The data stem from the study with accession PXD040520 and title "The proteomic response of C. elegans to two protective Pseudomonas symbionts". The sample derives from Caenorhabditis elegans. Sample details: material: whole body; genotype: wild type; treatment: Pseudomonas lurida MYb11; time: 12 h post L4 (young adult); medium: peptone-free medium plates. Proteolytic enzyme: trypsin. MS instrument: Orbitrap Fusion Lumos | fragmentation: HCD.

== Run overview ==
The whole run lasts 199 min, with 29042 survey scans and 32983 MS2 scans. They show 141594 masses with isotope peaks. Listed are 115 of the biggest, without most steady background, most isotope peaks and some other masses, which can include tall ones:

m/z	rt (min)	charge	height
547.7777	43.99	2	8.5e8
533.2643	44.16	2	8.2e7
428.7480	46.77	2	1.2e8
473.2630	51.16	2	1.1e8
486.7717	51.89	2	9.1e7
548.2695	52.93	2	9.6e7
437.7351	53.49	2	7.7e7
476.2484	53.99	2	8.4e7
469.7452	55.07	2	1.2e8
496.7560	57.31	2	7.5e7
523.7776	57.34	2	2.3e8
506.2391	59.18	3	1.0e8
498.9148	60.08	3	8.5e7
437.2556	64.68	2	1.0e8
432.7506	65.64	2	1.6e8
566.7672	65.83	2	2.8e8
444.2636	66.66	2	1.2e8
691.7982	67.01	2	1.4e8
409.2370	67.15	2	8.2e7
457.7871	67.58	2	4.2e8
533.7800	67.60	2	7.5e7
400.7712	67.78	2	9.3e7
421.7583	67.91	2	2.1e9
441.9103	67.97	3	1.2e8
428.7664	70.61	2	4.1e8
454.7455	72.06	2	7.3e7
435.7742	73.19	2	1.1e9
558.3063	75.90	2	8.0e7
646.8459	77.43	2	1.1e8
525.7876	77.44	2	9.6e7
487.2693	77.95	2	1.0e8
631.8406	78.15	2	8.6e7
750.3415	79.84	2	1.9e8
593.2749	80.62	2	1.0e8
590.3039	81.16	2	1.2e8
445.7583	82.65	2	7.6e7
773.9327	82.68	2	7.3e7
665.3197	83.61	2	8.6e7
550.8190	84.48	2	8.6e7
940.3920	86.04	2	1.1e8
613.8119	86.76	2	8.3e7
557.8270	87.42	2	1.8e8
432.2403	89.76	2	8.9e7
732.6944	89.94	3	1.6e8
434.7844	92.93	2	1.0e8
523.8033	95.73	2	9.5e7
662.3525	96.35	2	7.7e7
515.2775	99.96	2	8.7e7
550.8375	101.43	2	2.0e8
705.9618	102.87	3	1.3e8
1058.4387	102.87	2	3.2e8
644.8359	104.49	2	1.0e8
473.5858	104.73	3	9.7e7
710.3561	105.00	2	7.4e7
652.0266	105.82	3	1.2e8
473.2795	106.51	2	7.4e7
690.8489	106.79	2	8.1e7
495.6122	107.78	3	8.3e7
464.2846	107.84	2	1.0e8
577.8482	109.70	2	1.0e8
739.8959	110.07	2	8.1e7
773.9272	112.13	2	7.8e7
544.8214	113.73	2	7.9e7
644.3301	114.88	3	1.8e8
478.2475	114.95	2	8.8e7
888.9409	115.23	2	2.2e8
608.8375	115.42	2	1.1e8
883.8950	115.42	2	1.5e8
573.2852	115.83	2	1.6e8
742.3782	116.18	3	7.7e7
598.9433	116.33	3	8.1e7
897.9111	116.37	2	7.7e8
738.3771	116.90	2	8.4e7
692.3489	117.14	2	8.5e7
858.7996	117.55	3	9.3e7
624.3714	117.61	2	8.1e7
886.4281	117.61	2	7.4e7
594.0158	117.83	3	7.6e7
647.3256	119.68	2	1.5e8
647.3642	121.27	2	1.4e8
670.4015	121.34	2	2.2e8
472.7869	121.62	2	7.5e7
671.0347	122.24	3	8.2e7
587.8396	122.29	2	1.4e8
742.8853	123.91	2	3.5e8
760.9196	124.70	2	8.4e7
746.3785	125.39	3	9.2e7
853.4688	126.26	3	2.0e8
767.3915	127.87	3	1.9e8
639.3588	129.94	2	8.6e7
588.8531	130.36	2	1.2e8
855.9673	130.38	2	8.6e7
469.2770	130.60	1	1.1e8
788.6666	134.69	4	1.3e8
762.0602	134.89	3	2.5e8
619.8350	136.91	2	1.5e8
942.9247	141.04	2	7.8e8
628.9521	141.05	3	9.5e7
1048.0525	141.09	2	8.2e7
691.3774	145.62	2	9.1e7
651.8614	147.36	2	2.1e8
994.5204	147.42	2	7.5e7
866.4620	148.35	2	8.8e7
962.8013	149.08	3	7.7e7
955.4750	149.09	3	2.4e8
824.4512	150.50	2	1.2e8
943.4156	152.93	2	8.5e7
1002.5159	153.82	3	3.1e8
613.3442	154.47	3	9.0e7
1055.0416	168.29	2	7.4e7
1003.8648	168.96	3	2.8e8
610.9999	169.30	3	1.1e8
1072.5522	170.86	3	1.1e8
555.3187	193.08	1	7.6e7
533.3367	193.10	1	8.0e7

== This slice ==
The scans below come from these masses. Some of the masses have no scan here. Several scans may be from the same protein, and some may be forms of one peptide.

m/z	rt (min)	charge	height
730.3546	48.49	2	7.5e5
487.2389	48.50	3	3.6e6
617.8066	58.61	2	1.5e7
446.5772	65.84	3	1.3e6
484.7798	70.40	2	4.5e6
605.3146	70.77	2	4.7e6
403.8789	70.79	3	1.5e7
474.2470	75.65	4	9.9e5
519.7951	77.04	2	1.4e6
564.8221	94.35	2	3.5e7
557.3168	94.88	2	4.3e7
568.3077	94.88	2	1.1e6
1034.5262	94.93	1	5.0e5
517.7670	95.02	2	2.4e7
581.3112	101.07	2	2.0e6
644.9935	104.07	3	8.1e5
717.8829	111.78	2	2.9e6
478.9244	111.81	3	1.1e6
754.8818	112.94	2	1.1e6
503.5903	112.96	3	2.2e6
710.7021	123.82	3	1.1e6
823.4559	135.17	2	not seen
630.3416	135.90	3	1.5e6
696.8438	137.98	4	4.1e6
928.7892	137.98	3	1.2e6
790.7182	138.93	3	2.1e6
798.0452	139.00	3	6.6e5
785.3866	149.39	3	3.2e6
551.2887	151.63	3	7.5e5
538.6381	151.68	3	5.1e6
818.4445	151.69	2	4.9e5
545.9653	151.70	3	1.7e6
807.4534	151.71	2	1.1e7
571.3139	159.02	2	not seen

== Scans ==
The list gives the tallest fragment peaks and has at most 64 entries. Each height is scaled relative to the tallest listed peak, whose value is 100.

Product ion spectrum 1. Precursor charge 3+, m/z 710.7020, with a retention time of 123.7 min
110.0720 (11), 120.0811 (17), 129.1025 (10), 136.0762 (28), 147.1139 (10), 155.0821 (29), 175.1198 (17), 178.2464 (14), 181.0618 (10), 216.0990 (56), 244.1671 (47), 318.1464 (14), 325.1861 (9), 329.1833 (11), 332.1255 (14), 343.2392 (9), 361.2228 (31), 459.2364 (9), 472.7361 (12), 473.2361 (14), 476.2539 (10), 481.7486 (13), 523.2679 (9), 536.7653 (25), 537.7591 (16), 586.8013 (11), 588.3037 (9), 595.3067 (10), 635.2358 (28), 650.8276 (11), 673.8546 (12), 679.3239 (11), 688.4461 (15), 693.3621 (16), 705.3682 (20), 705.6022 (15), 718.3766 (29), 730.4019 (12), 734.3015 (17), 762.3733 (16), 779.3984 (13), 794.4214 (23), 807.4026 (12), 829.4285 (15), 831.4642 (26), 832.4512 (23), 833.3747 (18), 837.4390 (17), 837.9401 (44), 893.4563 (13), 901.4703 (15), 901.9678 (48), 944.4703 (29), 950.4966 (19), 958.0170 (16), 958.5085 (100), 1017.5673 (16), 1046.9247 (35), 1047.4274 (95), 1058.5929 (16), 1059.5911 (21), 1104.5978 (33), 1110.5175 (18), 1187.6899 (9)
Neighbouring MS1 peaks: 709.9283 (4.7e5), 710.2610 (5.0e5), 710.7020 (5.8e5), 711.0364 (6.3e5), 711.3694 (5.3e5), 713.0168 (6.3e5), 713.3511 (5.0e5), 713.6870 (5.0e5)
What each peak is: none made
Sequences that fit: none found

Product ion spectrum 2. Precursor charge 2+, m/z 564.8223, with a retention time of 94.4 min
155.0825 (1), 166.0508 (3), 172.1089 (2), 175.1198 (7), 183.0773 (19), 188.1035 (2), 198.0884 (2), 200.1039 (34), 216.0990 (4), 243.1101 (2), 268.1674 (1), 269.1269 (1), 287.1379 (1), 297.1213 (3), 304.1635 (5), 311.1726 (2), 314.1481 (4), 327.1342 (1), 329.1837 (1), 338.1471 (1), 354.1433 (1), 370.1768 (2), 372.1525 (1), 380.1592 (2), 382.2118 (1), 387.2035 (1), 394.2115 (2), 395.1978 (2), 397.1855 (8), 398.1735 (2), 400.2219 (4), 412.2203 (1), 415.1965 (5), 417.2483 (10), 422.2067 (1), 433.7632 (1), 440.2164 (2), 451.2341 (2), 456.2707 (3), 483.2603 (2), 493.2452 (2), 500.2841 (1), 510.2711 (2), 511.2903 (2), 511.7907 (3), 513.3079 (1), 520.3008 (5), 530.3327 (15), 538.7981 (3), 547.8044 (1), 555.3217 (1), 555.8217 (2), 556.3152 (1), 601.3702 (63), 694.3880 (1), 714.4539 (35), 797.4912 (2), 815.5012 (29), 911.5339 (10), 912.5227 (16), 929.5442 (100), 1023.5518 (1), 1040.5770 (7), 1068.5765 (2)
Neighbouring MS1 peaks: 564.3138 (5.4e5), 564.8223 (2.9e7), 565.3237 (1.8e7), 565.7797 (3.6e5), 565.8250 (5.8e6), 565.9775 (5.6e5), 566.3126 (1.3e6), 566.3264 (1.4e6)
What each peak is:
- 172.11: a2
- 175.12: y1
- 183.08: b2-NH3
- 188.10: int(NT-CO)
- 198.09: int(NT-H2O)
- 200.10: b2
- 216.10: int(NT)
- 243.11: int(QN)
- 287.14: y2-NH3
- 297.12: b3-NH3
- 304.16: y2
- 311.17: int(NTI-H2O)
- 314.15: b3
- 329.18: int(NTI)
- 387.20: a4
- 397.19: b4-H2O
- 398.17: b4-NH3
- 400.22: y3-NH3
- 415.20: b4
- 417.25: y3
- 456.27: y8-H2O++
- 510.27: b5-H2O
- 513.31: y4-NH3
- 520.30: y9-H2O++
- 530.33: y4
- 555.82: precursor-H2O++
- 556.32: precursor-NH3++
- 601.37: y5
- 694.39: b7-H2O
- 714.45: y6
- 797.49: y7-H2O
- 815.50: y7
- 911.53: y8-H2O
- 912.52: y8-NH3
- 929.54: y8
- 1040.58: y9-NH3
Sequences that fit:
1) AQNTIALLER, firm
From: Paramyosin (unc-15, P10567)

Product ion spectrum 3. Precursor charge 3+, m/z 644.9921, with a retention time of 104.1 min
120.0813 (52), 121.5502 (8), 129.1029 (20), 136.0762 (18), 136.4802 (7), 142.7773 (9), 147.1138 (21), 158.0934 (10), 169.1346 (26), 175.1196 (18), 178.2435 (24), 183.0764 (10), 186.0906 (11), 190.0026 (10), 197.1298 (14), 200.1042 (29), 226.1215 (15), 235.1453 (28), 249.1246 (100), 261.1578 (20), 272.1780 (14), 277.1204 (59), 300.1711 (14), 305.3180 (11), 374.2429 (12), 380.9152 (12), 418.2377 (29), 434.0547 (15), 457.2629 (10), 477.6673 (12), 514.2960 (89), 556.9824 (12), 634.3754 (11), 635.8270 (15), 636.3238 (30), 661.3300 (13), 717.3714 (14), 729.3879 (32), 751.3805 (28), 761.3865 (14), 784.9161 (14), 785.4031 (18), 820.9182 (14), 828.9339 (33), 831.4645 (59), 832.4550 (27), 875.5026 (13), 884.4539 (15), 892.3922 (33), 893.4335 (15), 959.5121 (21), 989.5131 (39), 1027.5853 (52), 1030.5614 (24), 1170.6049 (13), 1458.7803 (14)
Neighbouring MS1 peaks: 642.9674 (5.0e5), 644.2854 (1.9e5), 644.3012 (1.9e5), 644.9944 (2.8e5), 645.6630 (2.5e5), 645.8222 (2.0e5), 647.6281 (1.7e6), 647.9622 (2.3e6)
What each peak is:
- 120.08: immonium F
- 129.10: y1-H2O
- 147.11: y1
- 249.12: a2
- 261.16: y2
- 277.12: b2
- 374.24: y3
- 729.39: y13++
- 828.93: y15++
- 884.45: y16-H2O++
- 959.51: y8
- 1030.56: y9
Sequences that fit:
1) FEAQANELANKVEDLNK, firm
From: Paramyosin (unc-15, P10567)

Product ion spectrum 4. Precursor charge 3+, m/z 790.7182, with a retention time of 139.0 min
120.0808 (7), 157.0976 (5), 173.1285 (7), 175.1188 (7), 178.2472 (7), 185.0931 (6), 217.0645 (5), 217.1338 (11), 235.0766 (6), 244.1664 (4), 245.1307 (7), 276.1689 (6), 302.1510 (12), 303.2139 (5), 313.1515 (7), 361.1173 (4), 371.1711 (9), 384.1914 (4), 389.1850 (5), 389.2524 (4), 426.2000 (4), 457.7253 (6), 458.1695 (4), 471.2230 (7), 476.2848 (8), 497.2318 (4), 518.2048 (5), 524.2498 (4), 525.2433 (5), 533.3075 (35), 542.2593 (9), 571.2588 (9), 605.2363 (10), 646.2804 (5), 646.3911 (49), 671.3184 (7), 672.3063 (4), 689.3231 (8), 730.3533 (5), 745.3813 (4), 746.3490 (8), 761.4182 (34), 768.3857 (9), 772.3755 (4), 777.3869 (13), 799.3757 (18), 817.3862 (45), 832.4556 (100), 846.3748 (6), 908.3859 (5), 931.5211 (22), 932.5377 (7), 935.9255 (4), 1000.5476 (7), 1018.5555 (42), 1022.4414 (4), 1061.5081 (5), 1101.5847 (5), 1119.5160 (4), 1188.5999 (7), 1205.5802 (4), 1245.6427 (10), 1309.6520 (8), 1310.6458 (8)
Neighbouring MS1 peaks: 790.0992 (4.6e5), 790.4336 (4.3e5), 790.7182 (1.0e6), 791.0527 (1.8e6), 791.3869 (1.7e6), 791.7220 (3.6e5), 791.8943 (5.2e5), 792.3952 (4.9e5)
What each peak is:
- 120.08: immonium F
- 157.10: a2
- 175.12: y1
- 185.09: b2
- 217.06: int(SM(+15.99)-H2O)
- 217.13: int(PF-CO)
- 235.08: int(SM(+15.99))
- 245.13: int(PF)
- 276.17: y2
- 302.15: int(PFG)
- 313.15: int(PSQ)
- 384.19: int(PSQA)
- 389.19: int(PFGS)
- 389.25: y3
- 471.22: b5
- 476.28: y4
- 524.25: b6-H2O
- 533.31: y5
- 542.26: b6
- 646.39: y6
- 671.32: b7-H2O
- 672.31: b7-NH3
- 689.32: b7
- 746.35: b8
- 761.42: y7
- 768.39: y15-H2O++
- 777.39: y15++
- 799.38: b9-H2O
- 817.39: b9
- 832.46: y8
- 931.52: y9
- 1000.55: y10-H2O
- 1018.56: y10
- 1061.51: b11
- 1245.64: y13-CH4SO
- 1309.65: y13
- 1310.65: y13 M+1
Sequences that fit:
1) SPSQAAFGAPFGSM(+15.99)SVADLGSLTR, firm
From: Paramyosin (unc-15, P10567)

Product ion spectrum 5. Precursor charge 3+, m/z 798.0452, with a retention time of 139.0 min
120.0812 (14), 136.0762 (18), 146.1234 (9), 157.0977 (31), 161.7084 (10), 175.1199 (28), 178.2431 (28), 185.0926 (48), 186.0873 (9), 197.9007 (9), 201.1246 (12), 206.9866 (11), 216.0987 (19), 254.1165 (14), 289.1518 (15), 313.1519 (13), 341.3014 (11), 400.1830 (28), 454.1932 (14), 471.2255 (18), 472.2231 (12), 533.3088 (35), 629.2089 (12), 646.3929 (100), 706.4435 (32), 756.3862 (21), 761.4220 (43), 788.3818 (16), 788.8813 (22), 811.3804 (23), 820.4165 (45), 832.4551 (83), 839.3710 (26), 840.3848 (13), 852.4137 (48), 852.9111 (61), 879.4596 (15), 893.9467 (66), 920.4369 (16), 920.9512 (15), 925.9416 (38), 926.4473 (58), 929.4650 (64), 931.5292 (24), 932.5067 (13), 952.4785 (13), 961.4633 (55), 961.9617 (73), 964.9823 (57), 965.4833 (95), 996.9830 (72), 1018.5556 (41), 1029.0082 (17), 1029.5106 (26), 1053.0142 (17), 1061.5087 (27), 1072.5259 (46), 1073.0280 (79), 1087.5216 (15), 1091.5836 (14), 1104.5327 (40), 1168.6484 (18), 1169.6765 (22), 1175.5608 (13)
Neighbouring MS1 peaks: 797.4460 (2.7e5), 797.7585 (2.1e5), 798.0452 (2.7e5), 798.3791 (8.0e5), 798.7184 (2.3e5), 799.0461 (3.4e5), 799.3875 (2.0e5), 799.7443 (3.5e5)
What each peak is: none made
Sequences that fit: none found

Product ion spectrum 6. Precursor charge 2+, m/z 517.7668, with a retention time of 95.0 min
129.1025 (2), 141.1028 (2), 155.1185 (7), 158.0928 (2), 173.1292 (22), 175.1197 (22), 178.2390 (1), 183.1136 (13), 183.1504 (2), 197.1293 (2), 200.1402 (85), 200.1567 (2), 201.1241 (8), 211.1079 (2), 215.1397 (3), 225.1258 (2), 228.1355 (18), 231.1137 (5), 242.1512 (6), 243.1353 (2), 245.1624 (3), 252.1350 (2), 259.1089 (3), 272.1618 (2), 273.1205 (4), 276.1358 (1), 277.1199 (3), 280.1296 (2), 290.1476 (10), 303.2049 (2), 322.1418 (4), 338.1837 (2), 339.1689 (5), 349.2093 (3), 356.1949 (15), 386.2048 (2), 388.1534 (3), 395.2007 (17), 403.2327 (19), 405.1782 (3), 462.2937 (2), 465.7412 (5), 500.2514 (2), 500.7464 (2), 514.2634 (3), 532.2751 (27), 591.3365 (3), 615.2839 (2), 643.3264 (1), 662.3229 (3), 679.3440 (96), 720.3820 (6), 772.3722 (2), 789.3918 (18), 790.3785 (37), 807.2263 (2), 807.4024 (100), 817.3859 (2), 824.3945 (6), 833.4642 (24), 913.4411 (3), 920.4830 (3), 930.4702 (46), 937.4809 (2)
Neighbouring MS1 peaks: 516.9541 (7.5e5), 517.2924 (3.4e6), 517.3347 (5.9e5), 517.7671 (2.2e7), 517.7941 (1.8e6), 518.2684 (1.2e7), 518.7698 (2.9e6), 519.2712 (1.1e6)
What each peak is:
- 158.09: y1-NH3
- 175.12: y1
- 200.14: a2
- 211.11: b2-NH3
- 215.14: int(EI-CO)
- 225.13: int(EI-H2O)
- 228.14: b2
- 242.15: int(LQ)
- 243.14: int(EI)
- 259.11: int(FE-H2O)
- 273.12: y2-NH3
- 276.14: int(QF)
- 277.12: int(FE)
- 290.15: y2
- 338.18: b3-H2O
- 339.17: b3-NH3
- 356.19: b3
- 386.20: y3-NH3
- 395.20: y6-H2O++
- 403.23: y3
- 405.18: int(QFE)
- 514.26: y4-H2O
- 532.28: y4
- 615.28: b5-NH3
- 662.32: y5-NH3
- 679.34: y5
- 789.39: y6-H2O
- 790.38: y6-NH3
- 807.40: y6
- 920.48: y7
Sequences that fit:
1) NLQFEIDR, firm
From: Paramyosin (unc-15, P10567)

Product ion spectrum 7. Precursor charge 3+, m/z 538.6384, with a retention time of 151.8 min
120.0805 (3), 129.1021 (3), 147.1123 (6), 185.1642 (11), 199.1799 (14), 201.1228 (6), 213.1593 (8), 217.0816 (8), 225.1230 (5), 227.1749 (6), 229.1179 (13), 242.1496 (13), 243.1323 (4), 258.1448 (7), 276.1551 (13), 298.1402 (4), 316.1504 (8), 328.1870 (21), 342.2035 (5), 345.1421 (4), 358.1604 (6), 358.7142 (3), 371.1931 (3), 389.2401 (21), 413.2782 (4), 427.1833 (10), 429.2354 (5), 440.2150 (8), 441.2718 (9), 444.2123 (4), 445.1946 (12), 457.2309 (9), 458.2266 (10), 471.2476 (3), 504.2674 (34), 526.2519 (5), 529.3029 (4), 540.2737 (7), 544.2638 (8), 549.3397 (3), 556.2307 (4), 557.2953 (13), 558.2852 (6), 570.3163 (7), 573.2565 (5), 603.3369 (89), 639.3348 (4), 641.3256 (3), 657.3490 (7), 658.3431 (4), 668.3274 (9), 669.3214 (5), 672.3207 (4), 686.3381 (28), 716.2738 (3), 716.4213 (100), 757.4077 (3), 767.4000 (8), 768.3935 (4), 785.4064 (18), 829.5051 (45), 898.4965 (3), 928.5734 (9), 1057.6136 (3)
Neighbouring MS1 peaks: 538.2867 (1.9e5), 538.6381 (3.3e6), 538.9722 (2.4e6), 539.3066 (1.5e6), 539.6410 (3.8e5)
What each peak is:
- 129.10: y1-H2O
- 147.11: y1
- 185.16: int(VL-CO)
- 199.18: int(LI-CO)
- 201.12: int(EV-CO)
- 213.16: int(VL)
- 217.08: int(SE)
- 225.12: b2-NH3
- 227.17: int(LI)
- 229.12: int(EV)
- 242.15: b2
- 243.13: int(LE)
- 258.14: y2-H2O
- 276.16: y2
- 298.14: int(SEV-H2O)
- 316.15: int(SEV)
- 328.19: int(VEV)
- 342.20: int(EVL)
- 345.14: int(QSE)
- 358.16: int(EVE)
- 358.71: y6++
- 389.24: y3
- 440.22: b4-H2O
- 441.27: int(VEVL)
- 444.21: int(QSEV)
- 445.19: int(SEVE)
- 457.23: int(EVEV)
- 458.23: b4
- 504.27: y4
- 529.30: a5
- 557.30: b5
- 603.34: y5
- 658.34: a6
- 668.33: b6-H2O
- 686.34: b6
- 716.42: y6
- 757.41: a7
- 767.40: b7-H2O
- 785.41: b7
- 829.51: y7
- 898.50: b8
- 928.57: y8
- 1057.61: y9
Sequences that fit:
1) LQSEVEVLIVDLEK, firm
From: Paramyosin (unc-15, P10567)

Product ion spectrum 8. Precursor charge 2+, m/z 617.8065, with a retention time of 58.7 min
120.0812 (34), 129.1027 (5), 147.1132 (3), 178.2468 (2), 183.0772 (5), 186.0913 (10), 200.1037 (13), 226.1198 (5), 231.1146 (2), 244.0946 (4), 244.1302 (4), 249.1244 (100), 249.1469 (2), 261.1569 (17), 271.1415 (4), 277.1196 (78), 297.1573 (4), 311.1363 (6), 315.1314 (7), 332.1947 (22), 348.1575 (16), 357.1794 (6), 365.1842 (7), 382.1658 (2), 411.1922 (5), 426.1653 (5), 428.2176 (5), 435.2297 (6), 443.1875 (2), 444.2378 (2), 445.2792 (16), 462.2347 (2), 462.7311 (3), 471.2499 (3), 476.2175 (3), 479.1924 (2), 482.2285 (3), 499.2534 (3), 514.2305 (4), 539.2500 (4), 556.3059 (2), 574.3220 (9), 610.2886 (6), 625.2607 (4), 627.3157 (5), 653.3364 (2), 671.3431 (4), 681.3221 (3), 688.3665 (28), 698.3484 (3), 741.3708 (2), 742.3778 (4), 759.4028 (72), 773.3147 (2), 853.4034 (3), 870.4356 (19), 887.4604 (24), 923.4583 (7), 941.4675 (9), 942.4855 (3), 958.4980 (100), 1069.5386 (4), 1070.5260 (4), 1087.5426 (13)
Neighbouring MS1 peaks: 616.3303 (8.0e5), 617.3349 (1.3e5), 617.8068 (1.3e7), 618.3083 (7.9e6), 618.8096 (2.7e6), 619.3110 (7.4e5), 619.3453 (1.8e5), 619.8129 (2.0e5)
Against scan 3, this peptide measures about 698.36 Da lighter. Shared peaks include that scan's b2, y1 and y2.
What each peak is:
- 120.08: immonium F
- 129.10: y1-H2O
- 147.11: y1
- 200.10: int(AQ)
- 244.09: int(NE)
- 244.13: y2-NH3
- 249.12: a2
- 261.16: y2
- 271.14: int(AQA)
- 277.12: b2
- 315.13: int(ANE)
- 332.19: y3
- 348.16: b3
- 357.18: int(NEL)
- 428.22: int(ANEL)
- 435.23: y8-H2O++
- 443.19: int(QANE)
- 444.24: y8++
- 445.28: y4
- 476.22: b4
- 556.31: y5-H2O
- 574.32: y5
- 671.34: y6-NH3
- 688.37: y6
- 742.38: y7-NH3
- 759.40: y7
- 773.31: b7-NH3
- 870.44: y8-NH3
- 887.46: y8
- 941.47: y9-NH3
- 958.50: y9
- 1069.54: y10-H2O
- 1070.53: y10-NH3
- 1087.54: y10
Sequences that fit:
1) FEAQANELANK, firm
From: Paramyosin (unc-15, P10567)

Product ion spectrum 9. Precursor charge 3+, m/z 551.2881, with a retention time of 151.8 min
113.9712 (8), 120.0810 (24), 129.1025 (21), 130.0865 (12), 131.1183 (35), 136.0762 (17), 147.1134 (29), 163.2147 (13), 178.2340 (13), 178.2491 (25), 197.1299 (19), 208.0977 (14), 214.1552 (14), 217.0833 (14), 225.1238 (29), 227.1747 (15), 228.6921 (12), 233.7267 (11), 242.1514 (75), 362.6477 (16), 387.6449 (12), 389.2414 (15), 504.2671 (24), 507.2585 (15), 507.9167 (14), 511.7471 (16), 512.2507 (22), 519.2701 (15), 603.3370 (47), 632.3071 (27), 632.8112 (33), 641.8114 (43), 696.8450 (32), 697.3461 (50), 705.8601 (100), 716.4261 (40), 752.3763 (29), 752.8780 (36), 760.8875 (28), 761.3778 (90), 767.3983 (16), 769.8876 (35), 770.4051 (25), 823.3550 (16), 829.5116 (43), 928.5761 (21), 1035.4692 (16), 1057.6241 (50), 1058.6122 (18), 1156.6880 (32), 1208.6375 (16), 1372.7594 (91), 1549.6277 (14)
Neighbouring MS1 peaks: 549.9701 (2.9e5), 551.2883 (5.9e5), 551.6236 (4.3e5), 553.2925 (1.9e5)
Relative to scan 7, the neutral mass is about 37.95 Da heavier. The peaks in common include scan 7's y1, y3, y4, y5, y6, y7, y8 and y9. Moved by the same mass: scan 7's b7 to 823.36.
What each peak is:
- 129.10: y1-H2O
- 130.09: y1-NH3
- 147.11: y1
- 214.16: a2
- 225.12: b2-NH3
- 227.17: int(LI)
- 242.15: b2
- 389.24: y3
- 504.27: y4
- 603.34: y5
- 697.35: y12-NH3++
- 705.86: y12++
- 716.43: y6
- 760.89: y13-H2O++
- 761.38: y13-NH3++
- 769.89: y13++
- 823.36: b7
- 829.51: y7
- 928.58: y8
- 1057.62: y9
- 1156.69: y10
Sequences that fit:
1) LQSEVEVLIVDLEK with a calcium ion in place of two protons (+37.947 Da); the site is not settled, good
From: Paramyosin (unc-15, P10567)

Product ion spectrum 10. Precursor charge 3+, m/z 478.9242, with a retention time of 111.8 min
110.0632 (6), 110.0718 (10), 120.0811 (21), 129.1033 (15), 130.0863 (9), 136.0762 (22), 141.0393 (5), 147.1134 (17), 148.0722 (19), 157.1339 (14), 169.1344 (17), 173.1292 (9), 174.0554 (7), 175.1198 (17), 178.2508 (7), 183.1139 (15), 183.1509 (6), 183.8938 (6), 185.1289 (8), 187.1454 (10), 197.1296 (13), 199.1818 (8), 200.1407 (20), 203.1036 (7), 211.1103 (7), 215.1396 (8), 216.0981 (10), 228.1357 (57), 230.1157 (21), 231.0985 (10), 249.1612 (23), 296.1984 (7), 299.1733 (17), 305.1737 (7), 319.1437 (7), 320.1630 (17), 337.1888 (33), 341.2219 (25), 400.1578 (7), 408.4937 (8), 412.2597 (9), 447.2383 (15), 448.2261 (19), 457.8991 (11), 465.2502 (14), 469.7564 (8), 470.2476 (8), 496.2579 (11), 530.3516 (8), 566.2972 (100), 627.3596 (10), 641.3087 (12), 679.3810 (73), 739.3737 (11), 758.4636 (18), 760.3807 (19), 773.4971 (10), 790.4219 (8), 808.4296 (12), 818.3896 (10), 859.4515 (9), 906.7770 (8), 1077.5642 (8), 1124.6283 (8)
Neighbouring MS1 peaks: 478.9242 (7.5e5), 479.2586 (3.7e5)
What each peak is:
- 129.10: y1-H2O
- 130.09: y1-NH3
- 147.11: y1
- 157.13: int(LA-CO)
- 185.13: int(LA)
- 187.15: int(IT-CO)
- 197.13: int(IT-H2O)
- 200.14: a2
- 203.10: int(TE-CO)
- 211.11: b2-NH3
- 215.14: int(IT)
- 216.10: int(NT)
- 228.14: b2
- 230.12: int(TQ)
- 231.10: int(TE)
- 299.17: int(NLA)
- 319.14: int(QW(+3.99))
- 320.16: y2-NH3
- 337.19: y2
- 341.22: b3
- 412.26: b4
- 447.24: y3-H2O
- 448.23: y3-NH3
- 465.25: y3
- 566.30: y4
- 627.36: b6
- 679.38: y5
- 739.37: b7-NH3
- 790.42: y6-H2O
- 808.43: y6
Sequences that fit:
1) LNLANTEITQW(+3.99)K, good
From: Paramyosin (unc-15, P10567)

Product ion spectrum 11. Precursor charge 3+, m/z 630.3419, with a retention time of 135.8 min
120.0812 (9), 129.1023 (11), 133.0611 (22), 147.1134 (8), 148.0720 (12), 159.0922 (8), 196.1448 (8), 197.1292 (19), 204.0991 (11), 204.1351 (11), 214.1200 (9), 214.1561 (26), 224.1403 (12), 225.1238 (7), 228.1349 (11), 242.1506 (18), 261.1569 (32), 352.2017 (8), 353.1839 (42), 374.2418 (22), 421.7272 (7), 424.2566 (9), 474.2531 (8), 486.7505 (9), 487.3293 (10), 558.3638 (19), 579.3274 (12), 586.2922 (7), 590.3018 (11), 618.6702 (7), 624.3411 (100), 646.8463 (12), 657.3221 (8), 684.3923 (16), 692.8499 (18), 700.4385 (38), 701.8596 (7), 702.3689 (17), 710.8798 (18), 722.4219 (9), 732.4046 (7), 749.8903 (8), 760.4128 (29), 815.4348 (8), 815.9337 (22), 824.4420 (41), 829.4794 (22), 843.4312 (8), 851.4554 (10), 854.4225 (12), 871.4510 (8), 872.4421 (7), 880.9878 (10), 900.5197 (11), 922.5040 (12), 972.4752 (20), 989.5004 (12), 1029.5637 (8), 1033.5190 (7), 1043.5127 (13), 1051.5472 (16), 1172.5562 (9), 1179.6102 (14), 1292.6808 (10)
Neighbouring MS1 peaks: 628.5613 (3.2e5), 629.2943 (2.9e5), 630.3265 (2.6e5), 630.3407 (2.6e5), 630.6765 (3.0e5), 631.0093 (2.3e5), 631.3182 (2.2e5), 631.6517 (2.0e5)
What each peak is:
- 129.10: y1-H2O
- 147.11: y1
- 204.14: y2
- 214.12: int(AAA)
- 214.16: a2
- 224.14: b2-H2O
- 225.12: b2-NH3
- 228.13: int(QV)
- 242.15: b2
- 261.16: y3
- 352.20: b3-H2O
- 353.18: b3-NH3
- 374.24: y4
- 487.33: y5
- 558.36: y6
- 579.33: b5-H2O
- 590.30: y12++
- 624.34: precursor-H2O+++
- 646.85: y13++
- 700.44: y8
- 702.37: y14-NH3++
- 710.88: y14++
- 760.41: y15++
- 815.43: y16-H2O++
- 815.93: y16-NH3++
- 824.44: y16++
- 829.48: y9
- 880.99: y17++
- 900.52: y10
- 972.48: b8-NH3
- 989.50: b8
- 1033.52: y11-H2O
- 1043.51: b9-NH3
- 1051.55: y11
- 1172.56: b10-NH3
- 1179.61: y12
- 1292.68: y13
Sequences that fit:
1) QLQVQIQEAEAAALLGGK and a sodium ion in place of a proton (+21.982 Da), position not fixed by the fragments, good
From: Paramyosin (unc-15, P10567)

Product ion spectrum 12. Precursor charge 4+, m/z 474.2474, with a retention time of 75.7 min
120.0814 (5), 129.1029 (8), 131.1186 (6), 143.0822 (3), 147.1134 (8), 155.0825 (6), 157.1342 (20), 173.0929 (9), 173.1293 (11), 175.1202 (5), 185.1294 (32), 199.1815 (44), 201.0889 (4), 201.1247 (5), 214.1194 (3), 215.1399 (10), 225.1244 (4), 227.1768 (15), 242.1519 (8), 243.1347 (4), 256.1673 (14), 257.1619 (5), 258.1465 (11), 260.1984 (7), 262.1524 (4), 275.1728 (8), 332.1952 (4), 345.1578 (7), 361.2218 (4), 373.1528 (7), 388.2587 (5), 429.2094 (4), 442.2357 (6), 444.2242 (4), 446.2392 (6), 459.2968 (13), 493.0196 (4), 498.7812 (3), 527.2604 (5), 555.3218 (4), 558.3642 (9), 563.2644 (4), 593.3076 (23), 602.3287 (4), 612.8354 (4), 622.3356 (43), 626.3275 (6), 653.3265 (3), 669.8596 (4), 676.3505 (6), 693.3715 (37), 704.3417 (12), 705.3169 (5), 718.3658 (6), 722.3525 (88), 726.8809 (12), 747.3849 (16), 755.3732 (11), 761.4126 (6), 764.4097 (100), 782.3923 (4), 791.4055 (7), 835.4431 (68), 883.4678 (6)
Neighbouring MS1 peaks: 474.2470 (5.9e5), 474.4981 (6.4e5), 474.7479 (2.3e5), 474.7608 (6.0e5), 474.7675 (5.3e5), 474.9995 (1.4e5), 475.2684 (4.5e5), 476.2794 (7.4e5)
What each peak is:
- 129.10: y1-H2O
- 147.11: y1
- 225.12: b2-NH3
- 242.15: b2
- 257.16: y2-H2O
- 258.15: y2-NH3
- 275.17: y2
- 442.24: b4
- 498.78: y8++
- 527.26: y4
- 555.32: y9++
- 612.84: y10++
- 626.33: y5
- 669.86: y11++
- 718.37: y12-NH3++
- 726.88: y12++
- 755.37: y6
- 782.39: y13-H2O++
- 791.41: y13++
- 883.47: y7
Sequences that fit:
1) LQAENNDLLKEVHDQK, good
From: Paramyosin (unc-15, P10567)
Further peaks fit a co-eluting peptide: LAAAFNVSR/2 at m/z 474.77, with y1 175.12, b2 185.13, b3 256.17, y2 262.15, y3 361.22, y5 622.34, y6 693.37, y7 764.41, y8 835.44

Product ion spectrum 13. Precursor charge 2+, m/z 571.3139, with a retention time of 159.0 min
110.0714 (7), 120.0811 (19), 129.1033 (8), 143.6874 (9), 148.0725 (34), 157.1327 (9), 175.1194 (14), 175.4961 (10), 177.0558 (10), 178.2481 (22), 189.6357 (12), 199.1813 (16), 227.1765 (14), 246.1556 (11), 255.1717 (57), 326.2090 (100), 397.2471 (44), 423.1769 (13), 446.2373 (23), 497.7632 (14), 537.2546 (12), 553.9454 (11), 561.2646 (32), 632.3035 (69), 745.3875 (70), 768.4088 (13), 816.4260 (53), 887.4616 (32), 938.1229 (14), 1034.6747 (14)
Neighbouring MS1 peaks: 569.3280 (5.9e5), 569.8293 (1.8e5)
What each peak is:
- 175.12: y1
- 227.18: a2
- 246.16: y2
- 255.17: b2
- 326.21: b3
- 397.25: b4
- 446.24: y4
- 561.26: y5
- 632.30: y6
- 745.39: y7
- 816.43: y8
- 887.46: y9
Sequences that fit:
1) (+27.99)-LIAALADAEAR, good
From: Paramyosin (unc-15, P10567)

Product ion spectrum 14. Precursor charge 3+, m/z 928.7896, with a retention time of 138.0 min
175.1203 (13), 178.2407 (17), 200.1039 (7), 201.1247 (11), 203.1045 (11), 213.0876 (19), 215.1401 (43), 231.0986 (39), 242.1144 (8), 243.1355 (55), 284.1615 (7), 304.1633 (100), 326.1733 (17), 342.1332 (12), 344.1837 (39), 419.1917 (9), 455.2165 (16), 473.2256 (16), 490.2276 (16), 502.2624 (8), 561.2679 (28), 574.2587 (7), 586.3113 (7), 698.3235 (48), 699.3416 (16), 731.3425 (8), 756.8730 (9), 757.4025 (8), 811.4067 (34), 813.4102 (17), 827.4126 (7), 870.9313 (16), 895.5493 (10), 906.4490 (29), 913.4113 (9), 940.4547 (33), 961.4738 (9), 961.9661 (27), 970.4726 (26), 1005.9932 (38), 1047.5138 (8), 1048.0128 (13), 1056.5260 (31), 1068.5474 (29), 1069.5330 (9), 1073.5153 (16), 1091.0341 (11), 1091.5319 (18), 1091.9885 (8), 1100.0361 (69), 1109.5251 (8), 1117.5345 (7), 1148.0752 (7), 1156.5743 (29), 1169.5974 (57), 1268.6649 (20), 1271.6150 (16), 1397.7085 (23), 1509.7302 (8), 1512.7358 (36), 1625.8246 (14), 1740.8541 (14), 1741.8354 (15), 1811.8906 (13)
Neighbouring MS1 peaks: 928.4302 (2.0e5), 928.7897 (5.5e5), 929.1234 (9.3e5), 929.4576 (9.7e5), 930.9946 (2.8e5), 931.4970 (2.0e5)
What each peak is:
- 175.12: y1
- 200.10: int(AQ)
- 201.12: int(LS)
- 203.10: int(ET-CO)
- 213.09: int(ET-H2O)
- 215.14: a2
- 231.10: int(ET)
- 243.14: b2
- 304.16: y2
- 326.17: b3-H2O
- 344.18: b3
- 419.19: y3
- 455.22: b4-H2O
- 473.23: b4
- 490.23: y4
- 561.27: y5
- 586.31: b5
- 698.32: y6
- 756.87: y13++
- 811.41: y7
- 813.41: y14++
- 827.41: b8-H2O
- 870.93: y15++
- 906.45: y16++
- 940.45: y8
- 961.47: y17-H2O++
- 961.97: y17-NH3++
- 970.47: y17++
- 1005.99: y18++
- 1047.51: y19-H2O++
- 1048.01: y19-NH3++
- 1056.53: y19++
- 1068.55: y9
- 1091.03: y20-H2O++
- 1091.53: y20-NH3++
- 1100.04: y20++
- 1148.08: b21++
- 1156.57: y21++
- 1169.60: y10
- 1268.66: y11
- 1271.62: y23++
- 1397.71: y12
- 1512.74: y13
- 1625.82: y14
- 1740.85: y15
- 1811.89: y16
Sequences that fit:
1) LETELSTAQADLDEVTKELHAADER, firm
From: Paramyosin (unc-15, P10567)

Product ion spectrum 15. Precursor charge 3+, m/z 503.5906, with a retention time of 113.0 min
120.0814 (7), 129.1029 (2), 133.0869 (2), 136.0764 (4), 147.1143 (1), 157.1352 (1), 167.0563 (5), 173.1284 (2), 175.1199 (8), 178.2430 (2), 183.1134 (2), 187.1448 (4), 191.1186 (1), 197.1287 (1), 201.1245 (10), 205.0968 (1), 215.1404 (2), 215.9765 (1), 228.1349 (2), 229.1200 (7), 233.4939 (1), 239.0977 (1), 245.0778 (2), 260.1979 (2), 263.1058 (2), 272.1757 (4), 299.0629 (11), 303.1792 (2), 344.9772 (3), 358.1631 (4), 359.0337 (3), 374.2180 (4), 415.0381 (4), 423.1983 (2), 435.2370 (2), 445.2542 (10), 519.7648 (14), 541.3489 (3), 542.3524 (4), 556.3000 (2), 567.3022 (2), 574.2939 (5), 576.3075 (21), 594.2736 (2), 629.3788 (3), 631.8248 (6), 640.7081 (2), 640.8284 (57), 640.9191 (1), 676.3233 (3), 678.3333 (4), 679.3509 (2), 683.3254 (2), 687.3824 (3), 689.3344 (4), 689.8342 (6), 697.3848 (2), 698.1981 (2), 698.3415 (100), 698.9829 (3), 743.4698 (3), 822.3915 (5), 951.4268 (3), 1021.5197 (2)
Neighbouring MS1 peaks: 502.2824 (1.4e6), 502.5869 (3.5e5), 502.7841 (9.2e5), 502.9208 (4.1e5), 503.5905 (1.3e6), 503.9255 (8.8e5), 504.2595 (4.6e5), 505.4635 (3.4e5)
What each peak is:
- 175.12: y1
- 187.14: int(IT-CO)
- 197.13: int(IT-H2O)
- 201.12: a2
- 215.14: int(IT)
- 229.12: b2
- 245.08: int(DE)
- 303.18: y2
- 358.16: b3
- 374.22: y3
- 445.25: y4
- 519.76: y9++
- 567.30: y10-H2O++
- 574.29: y5
- 576.31: y10++
- 631.82: y11-H2O++
- 640.83: y11++
- 687.38: y6
- 689.33: y12-H2O++
- 689.83: y12-NH3++
- 698.34: y12++
- 822.39: b7
Sequences that fit:
1) IDEITVELEAAQR plus a sodium ion in place of a proton (+21.982 Da), site not determined, good
From: Paramyosin (unc-15, P10567)

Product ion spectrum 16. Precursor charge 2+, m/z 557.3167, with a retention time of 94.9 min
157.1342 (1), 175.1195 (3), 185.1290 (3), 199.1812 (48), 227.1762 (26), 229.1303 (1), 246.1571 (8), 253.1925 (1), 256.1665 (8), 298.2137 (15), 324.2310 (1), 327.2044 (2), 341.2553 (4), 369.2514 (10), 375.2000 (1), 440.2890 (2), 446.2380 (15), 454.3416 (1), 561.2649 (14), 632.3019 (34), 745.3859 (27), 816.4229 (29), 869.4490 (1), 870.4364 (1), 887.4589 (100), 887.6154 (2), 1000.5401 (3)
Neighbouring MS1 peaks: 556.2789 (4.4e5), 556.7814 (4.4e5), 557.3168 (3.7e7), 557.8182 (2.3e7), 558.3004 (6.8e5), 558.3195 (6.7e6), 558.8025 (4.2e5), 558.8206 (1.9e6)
Compared with scan 13, this peptide measures about 27.99 Da lighter. Recurring here: that scan's y1, y2, y4, y5, y6, y7, y8 and y9. Moved by the same mass: scan 13's b2 to 227.18, b3 to 298.21, b4 to 369.25.
What each peak is:
- 157.13: int(IA-CO)
- 175.12: y1
- 185.13: int(IA)
- 199.18: a2
- 227.18: b2
- 229.13: y2-NH3
- 246.16: y2
- 256.17: int(IAA)
- 298.21: b3
- 327.20: int(AALA)
- 341.26: a4
- 369.25: b4
- 375.20: y3
- 446.24: y4
- 561.26: y5
- 632.30: y6
- 745.39: y7
- 816.42: y8
- 869.45: y9-H2O
- 870.44: y9-NH3
- 887.46: y9
- 1000.54: y10
Sequences that fit:
1) LIAALADAEAR, firm
From: Paramyosin (unc-15, P10567)

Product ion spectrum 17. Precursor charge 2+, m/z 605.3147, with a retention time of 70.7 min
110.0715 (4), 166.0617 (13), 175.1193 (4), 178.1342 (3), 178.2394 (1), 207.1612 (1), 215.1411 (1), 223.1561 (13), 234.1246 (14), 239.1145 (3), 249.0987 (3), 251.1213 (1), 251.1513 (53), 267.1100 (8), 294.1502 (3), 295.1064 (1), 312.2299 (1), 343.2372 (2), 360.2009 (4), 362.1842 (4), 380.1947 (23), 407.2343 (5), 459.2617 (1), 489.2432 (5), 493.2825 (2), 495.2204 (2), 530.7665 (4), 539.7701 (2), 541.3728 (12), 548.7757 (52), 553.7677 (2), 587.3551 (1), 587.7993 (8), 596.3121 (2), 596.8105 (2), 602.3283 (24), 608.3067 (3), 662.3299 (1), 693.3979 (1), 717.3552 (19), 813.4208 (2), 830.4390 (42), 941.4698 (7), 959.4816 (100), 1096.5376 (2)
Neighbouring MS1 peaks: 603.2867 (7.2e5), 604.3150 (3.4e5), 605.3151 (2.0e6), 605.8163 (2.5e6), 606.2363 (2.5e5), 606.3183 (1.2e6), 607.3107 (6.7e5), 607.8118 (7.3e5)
What each peak is:
- 110.07: immonium H
- 175.12: y1
- 223.16: a2
- 239.11: int(HE-CO)
- 249.10: int(HE-H2O)
- 251.15: b2
- 267.11: int(HE)
- 360.20: y3
- 362.18: b3-H2O
- 380.19: b3
- 489.24: y4
- 493.28: b4
- 495.22: int(HELD)
- 539.77: y9-H2O++
- 548.78: y9++
- 596.31: precursor-H2O++
- 596.81: precursor-H2O++ M+1
- 602.33: y5
- 608.31: b5
- 717.36: y6
- 813.42: y7-NH3
- 830.44: y7
- 941.47: y8-H2O
- 959.48: y8
- 1096.54: y9
Sequences that fit:
1) LHELDLENAR, firm
From: Paramyosin (unc-15, P10567)

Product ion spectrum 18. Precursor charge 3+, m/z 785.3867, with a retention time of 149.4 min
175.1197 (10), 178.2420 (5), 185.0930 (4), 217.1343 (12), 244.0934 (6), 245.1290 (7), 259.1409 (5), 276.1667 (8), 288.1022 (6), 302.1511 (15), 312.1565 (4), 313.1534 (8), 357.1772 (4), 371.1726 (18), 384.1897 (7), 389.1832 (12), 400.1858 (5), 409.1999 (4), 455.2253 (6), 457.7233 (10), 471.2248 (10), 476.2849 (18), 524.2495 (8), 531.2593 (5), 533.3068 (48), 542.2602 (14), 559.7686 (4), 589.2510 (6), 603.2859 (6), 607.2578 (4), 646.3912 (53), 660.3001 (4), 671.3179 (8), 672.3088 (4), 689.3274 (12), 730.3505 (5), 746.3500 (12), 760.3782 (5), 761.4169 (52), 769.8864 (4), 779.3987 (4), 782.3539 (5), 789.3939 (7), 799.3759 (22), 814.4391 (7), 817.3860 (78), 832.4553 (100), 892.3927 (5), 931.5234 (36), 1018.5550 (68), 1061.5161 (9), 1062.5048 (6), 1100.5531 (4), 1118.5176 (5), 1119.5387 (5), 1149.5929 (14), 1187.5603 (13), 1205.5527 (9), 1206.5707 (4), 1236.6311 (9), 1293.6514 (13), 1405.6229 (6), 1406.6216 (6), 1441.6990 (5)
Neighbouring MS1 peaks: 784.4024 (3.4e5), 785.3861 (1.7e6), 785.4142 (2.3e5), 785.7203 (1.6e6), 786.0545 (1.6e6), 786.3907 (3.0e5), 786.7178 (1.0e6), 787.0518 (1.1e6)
Compared with scan 4, this peptide measures about 15.99 Da lighter. Shared peaks include that scan's y2, y4, y5, y6, y7, y8, y9 and y10. Shifted by that mass: scan 4's y13 to 1293.65.
What each peak is:
- 175.12: y1
- 185.09: b2
- 217.13: int(PF-CO)
- 245.13: int(PF)
- 259.14: y2-NH3
- 276.17: y2
- 302.15: int(PFG)
- 313.15: int(PSQ)
- 357.18: int(ADLG)
- 384.19: int(PSQA)
- 389.18: int(PFGS)
- 400.19: b4
- 455.23: int(PSQAA)
- 471.22: b5
- 476.28: y4
- 524.25: b6-H2O
- 533.31: y5
- 542.26: b6
- 607.26: int(PFGSMS)
- 646.39: y6
- 671.32: b7-H2O
- 689.33: b7
- 746.35: b8
- 760.38: y15-H2O++
- 761.42: y7
- 789.39: a9
- 799.38: b9-H2O
- 814.44: y8-H2O
- 817.39: b9
- 832.46: y8
- 931.52: y9
- 1018.56: y10
- 1061.52: b11
- 1149.59: y11
- 1187.56: b13-H2O
- 1205.55: b13
- 1236.63: y12
- 1293.65: y13
- 1405.62: b15-H2O
- 1406.62: b15-NH3
Sequences that fit:
1) SPSQAAFGAPFGSMSVADLGSLTR, good
From: Paramyosin (unc-15, P10567)

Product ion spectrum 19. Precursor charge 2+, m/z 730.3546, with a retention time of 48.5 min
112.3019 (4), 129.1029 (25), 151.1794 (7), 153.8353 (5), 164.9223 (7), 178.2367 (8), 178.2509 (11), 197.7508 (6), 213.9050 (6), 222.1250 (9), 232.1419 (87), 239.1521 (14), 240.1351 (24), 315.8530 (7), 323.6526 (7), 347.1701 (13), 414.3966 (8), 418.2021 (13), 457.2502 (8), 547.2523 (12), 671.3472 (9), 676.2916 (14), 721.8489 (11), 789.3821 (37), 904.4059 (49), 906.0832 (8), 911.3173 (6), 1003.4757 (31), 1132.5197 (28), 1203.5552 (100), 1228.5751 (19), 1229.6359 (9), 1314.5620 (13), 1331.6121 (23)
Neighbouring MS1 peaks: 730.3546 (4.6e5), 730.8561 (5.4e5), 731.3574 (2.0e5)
What each peak is:
- 232.14: y2
- 239.15: b2-H2O
- 240.14: b2-NH3
- 347.17: y3
- 418.20: y4
- 547.25: y5
- 671.35: b6
- 676.29: y6
- 721.85: precursor-NH3++
- 789.38: y7
- 904.41: y8
- 1003.48: y9
- 1132.52: y10
- 1203.56: y11
- 1228.58: b11
- 1331.61: y12
Sequences that fit:
1) KQAEVDLEEAN(+0.98)GR, firm
From: Paramyosin (unc-15, P10567)

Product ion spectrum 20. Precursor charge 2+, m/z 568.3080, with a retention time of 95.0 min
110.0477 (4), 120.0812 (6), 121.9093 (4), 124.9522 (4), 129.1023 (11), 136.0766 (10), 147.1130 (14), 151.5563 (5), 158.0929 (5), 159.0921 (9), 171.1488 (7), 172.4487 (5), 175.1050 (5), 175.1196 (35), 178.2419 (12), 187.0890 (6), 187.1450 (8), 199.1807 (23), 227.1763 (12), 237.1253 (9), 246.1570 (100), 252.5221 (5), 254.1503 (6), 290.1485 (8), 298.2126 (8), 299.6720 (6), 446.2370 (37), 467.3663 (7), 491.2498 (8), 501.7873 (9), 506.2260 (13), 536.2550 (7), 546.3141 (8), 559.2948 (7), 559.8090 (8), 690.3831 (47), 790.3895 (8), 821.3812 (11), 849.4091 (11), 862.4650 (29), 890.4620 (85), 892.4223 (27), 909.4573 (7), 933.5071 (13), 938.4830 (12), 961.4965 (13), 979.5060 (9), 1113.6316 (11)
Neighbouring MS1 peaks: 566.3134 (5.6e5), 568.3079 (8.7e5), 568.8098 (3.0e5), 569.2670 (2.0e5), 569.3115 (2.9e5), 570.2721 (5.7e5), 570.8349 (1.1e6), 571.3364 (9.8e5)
Against scan 16, this peptide measures about 21.98 Da heavier. Shared peaks include that scan's b2, b3, y1, y2 and y4.
What each peak is:
- 158.09: y1-NH3
- 175.12: y1
- 199.18: a2
- 227.18: b2
- 246.16: y2
- 298.21: b3
- 446.24: y4
- 690.38: b7
- 821.38: y8-NH3
- 862.47: a9
- 890.46: b9
- 892.42: y9-NH3
- 933.51: a10
- 961.50: b10
Sequences that fit:
1) LIAALADAEAR and a sodium ion in place of a proton (+21.982 Da), position not fixed by the fragments, good
From: Paramyosin (unc-15, P10567)

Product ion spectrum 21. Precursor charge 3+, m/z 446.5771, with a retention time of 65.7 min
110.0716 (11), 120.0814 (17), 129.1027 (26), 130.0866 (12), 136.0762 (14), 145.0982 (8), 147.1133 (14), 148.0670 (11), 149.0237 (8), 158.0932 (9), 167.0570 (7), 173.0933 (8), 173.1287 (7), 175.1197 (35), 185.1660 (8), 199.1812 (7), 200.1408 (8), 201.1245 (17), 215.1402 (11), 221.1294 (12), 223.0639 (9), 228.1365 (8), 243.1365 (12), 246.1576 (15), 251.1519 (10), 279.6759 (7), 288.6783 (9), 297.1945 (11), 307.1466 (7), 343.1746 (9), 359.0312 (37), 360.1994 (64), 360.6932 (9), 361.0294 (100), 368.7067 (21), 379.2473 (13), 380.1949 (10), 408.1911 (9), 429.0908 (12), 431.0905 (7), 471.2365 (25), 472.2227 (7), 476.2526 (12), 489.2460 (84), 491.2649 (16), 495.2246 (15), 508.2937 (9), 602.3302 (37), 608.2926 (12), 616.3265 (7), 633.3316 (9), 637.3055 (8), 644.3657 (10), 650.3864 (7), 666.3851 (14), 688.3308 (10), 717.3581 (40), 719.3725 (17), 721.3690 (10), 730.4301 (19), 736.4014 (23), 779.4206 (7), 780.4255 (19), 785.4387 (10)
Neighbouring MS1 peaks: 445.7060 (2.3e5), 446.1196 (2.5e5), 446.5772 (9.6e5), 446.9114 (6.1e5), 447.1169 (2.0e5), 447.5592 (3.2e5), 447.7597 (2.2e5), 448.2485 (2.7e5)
Against scan 17, this peptide measures about 128.09 Da heavier. Recurring here: that scan's y1, y3, y4, y5 and y6. Shifted by that mass: that scan's b2 to 379.25 (b3 here), b3 to 508.29 (b4 here), b5 to 736.40 (b6 here).
What each peak is:
- 110.07: immonium H
- 158.09: y1-NH3
- 175.12: y1
- 215.14: int(EL-CO)
- 243.14: int(EL)
- 246.16: y2
- 251.15: int(LH)
- 343.17: y3-NH3
- 360.20: y3
- 368.71: b6++
- 379.25: b3
- 380.19: int(LHE)
- 471.24: y4-H2O
- 472.22: y4-NH3
- 489.25: y4
- 491.26: b4-NH3
- 495.22: int(HELD)
- 508.29: b4
- 602.33: y5
- 717.36: y6
- 719.37: b6-NH3
- 736.40: b6
Sequences that fit:
1) KLHELDLENAR, firm
From: Paramyosin (unc-15, P10567)

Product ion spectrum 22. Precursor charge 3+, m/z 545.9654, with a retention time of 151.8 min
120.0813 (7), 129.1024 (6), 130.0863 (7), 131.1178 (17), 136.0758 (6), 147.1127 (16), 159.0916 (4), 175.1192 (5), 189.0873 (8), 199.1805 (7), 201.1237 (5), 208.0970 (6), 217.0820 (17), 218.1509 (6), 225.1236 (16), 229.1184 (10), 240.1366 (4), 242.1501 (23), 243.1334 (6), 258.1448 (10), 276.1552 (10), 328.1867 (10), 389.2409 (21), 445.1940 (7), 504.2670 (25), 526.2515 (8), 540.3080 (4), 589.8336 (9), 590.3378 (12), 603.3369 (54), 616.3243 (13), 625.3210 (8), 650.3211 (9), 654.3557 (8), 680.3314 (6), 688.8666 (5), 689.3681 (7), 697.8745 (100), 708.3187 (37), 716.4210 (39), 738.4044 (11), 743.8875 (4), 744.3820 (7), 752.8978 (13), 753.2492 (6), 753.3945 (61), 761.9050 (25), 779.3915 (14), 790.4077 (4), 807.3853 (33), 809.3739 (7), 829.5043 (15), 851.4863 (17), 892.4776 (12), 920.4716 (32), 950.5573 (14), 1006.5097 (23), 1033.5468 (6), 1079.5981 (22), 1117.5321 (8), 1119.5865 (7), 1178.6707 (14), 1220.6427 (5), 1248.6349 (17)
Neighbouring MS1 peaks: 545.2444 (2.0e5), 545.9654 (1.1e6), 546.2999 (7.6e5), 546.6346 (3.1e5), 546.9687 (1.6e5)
Relative to scan 7, this peptide measures about 21.98 Da heavier. Shared peaks include scan 7's b2, y1, y2, y3, y4, y5, y6 and y7. Shifted by that mass: scan 7's b6 to 708.32, b7 to 807.39, b8 to 920.47, y9 to 1079.60.
What each peak is:
- 129.10: y1-H2O
- 130.09: y1-NH3
- 147.11: y1
- 189.09: int(SE-CO)
- 201.12: int(EV-CO)
- 217.08: int(SE)
- 225.12: b2-NH3
- 229.12: int(EV)
- 242.15: b2
- 243.13: int(LE)
- 258.14: y2-H2O
- 276.16: y2
- 328.19: int(IVD)
- 389.24: y3
- 504.27: y4
- 540.31: y9++
- 589.83: y10++
- 590.34: y10++ M+1
- 603.34: y5
- 654.36: y11++
- 688.87: y12-H2O++
- 689.37: y12-NH3++
- 697.87: y12++
- 708.32: b6
- 716.42: y6
- 752.90: y13-H2O++
- 753.39: y13-NH3++
- 761.91: y13++
- 779.39: a7
- 807.39: b7
- 829.50: y7
- 892.48: a8
- 920.47: b8
- 1033.55: b9
- 1079.60: y9
- 1178.67: y10
Sequences that fit:
1) LQSEVEVLIVDLEK with a sodium ion in place of a proton (+21.982 Da) (unlocalised), good
From: Paramyosin (unc-15, P10567)

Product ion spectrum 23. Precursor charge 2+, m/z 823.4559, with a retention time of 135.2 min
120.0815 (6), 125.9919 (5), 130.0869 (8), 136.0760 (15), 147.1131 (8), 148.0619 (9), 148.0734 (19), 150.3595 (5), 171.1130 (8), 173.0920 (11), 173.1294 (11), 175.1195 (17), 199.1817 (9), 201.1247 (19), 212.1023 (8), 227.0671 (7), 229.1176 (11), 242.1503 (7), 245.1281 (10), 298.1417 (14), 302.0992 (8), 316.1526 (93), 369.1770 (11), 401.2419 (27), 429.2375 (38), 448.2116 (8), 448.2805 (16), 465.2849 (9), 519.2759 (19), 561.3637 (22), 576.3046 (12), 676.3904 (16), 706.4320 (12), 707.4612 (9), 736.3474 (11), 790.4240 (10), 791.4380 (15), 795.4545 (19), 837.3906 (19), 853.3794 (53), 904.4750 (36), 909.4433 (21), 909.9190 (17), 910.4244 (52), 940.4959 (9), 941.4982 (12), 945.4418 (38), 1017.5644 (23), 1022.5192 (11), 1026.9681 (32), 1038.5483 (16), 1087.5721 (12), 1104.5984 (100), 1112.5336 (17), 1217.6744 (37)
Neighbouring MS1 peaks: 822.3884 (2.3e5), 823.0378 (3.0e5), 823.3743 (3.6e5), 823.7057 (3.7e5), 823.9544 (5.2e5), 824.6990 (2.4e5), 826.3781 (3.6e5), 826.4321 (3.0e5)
What each peak is:
- 130.09: y1-NH3
- 147.11: y1
- 173.13: a2
- 201.12: b2
- 229.12: int(DL)
- 298.14: b3-H2O
- 316.15: b3
- 401.24: a4
- 429.24: b4
- 448.28: y4
- 561.36: y5
- 676.39: y6
- 904.48: y8
- 1017.56: y9
- 1087.57: y10-NH3
- 1104.60: y10
- 1217.67: y11
Sequences that fit:
1) ISDLISINNN(+0.98)LTSIK, good
From: Paramyosin (unc-15, P10567)

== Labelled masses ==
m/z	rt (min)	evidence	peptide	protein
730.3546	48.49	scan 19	KQAEVDLEEAN(+0.98)GR	unc-15
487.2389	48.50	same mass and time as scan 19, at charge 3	KQAEVDLEEAN(+0.98)GR	unc-15
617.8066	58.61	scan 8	FEAQANELANK	unc-15
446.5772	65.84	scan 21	KLHELDLENAR	unc-15
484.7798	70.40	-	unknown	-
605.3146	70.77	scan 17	LHELDLENAR	unc-15
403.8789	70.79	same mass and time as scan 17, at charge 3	LHELDLENAR	unc-15
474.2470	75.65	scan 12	LQAENNDLLKEVHDQK	unc-15
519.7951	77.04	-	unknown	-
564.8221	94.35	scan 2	AQNTIALLER	unc-15
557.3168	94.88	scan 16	LIAALADAEAR	unc-15
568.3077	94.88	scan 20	LIAALADAEAR with a sodium ion in place of a proton (+21.982 Da) (unlocalised)	unc-15
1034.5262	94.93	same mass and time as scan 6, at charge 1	NLQFEIDR	unc-15
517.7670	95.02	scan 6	NLQFEIDR	unc-15
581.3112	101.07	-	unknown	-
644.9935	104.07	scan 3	FEAQANELANKVEDLNK	unc-15
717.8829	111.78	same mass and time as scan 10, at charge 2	LNLANTEITQW(+3.99)K	unc-15
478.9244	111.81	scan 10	LNLANTEITQW(+3.99)K	unc-15
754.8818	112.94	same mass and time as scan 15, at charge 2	IDEITVELEAAQR and a sodium ion in place of a proton (+21.982 Da), position not fixed by the fragments	unc-15
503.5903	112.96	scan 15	IDEITVELEAAQR plus a sodium ion in place of a proton (+21.982 Da), site not determined	unc-15
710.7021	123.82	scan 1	unknown	-
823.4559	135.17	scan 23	ISDLISINNN(+0.98)LTSIK	unc-15
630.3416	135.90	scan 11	QLQVQIQEAEAAALLGGK, carrying a sodium ion in place of a proton (+21.982 Da) at an undetermined site	unc-15
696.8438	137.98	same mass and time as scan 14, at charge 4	LETELSTAQADLDEVTKELHAADER	unc-15
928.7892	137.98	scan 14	LETELSTAQADLDEVTKELHAADER	unc-15
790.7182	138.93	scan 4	SPSQAAFGAPFGSM(+15.99)SVADLGSLTR	unc-15
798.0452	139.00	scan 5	unknown	-
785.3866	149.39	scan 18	SPSQAAFGAPFGSMSVADLGSLTR	unc-15
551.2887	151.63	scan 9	LQSEVEVLIVDLEK with a calcium ion in place of two protons (+37.947 Da) (unlocalised)	unc-15
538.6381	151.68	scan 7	LQSEVEVLIVDLEK	unc-15
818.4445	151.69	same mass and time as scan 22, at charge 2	LQSEVEVLIVDLEK, carrying a sodium ion in place of a proton (+21.982 Da) at an undetermined site	unc-15
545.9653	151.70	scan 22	LQSEVEVLIVDLEK with a sodium ion in place of a proton (+21.982 Da); the site is not settled	unc-15
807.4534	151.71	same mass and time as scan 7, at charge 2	LQSEVEVLIVDLEK	unc-15
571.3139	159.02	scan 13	(+27.99)-LIAALADAEAR	unc-15

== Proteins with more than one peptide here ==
- Scans 2, 3, 4, 6, 7, 8, 9, 10, 11, 12, 13, 14, 15, 16, 17, 18, 19, 20, 21, 22 and 23: 16 peptides of Paramyosin (unc-15, P10567). These scans cover residues 14-37, 179-195, 207-222, 288-299, 348-371, 387-399, 449-459, 516-534, 628-655, 658-682 and 720-737 of its 872 residues.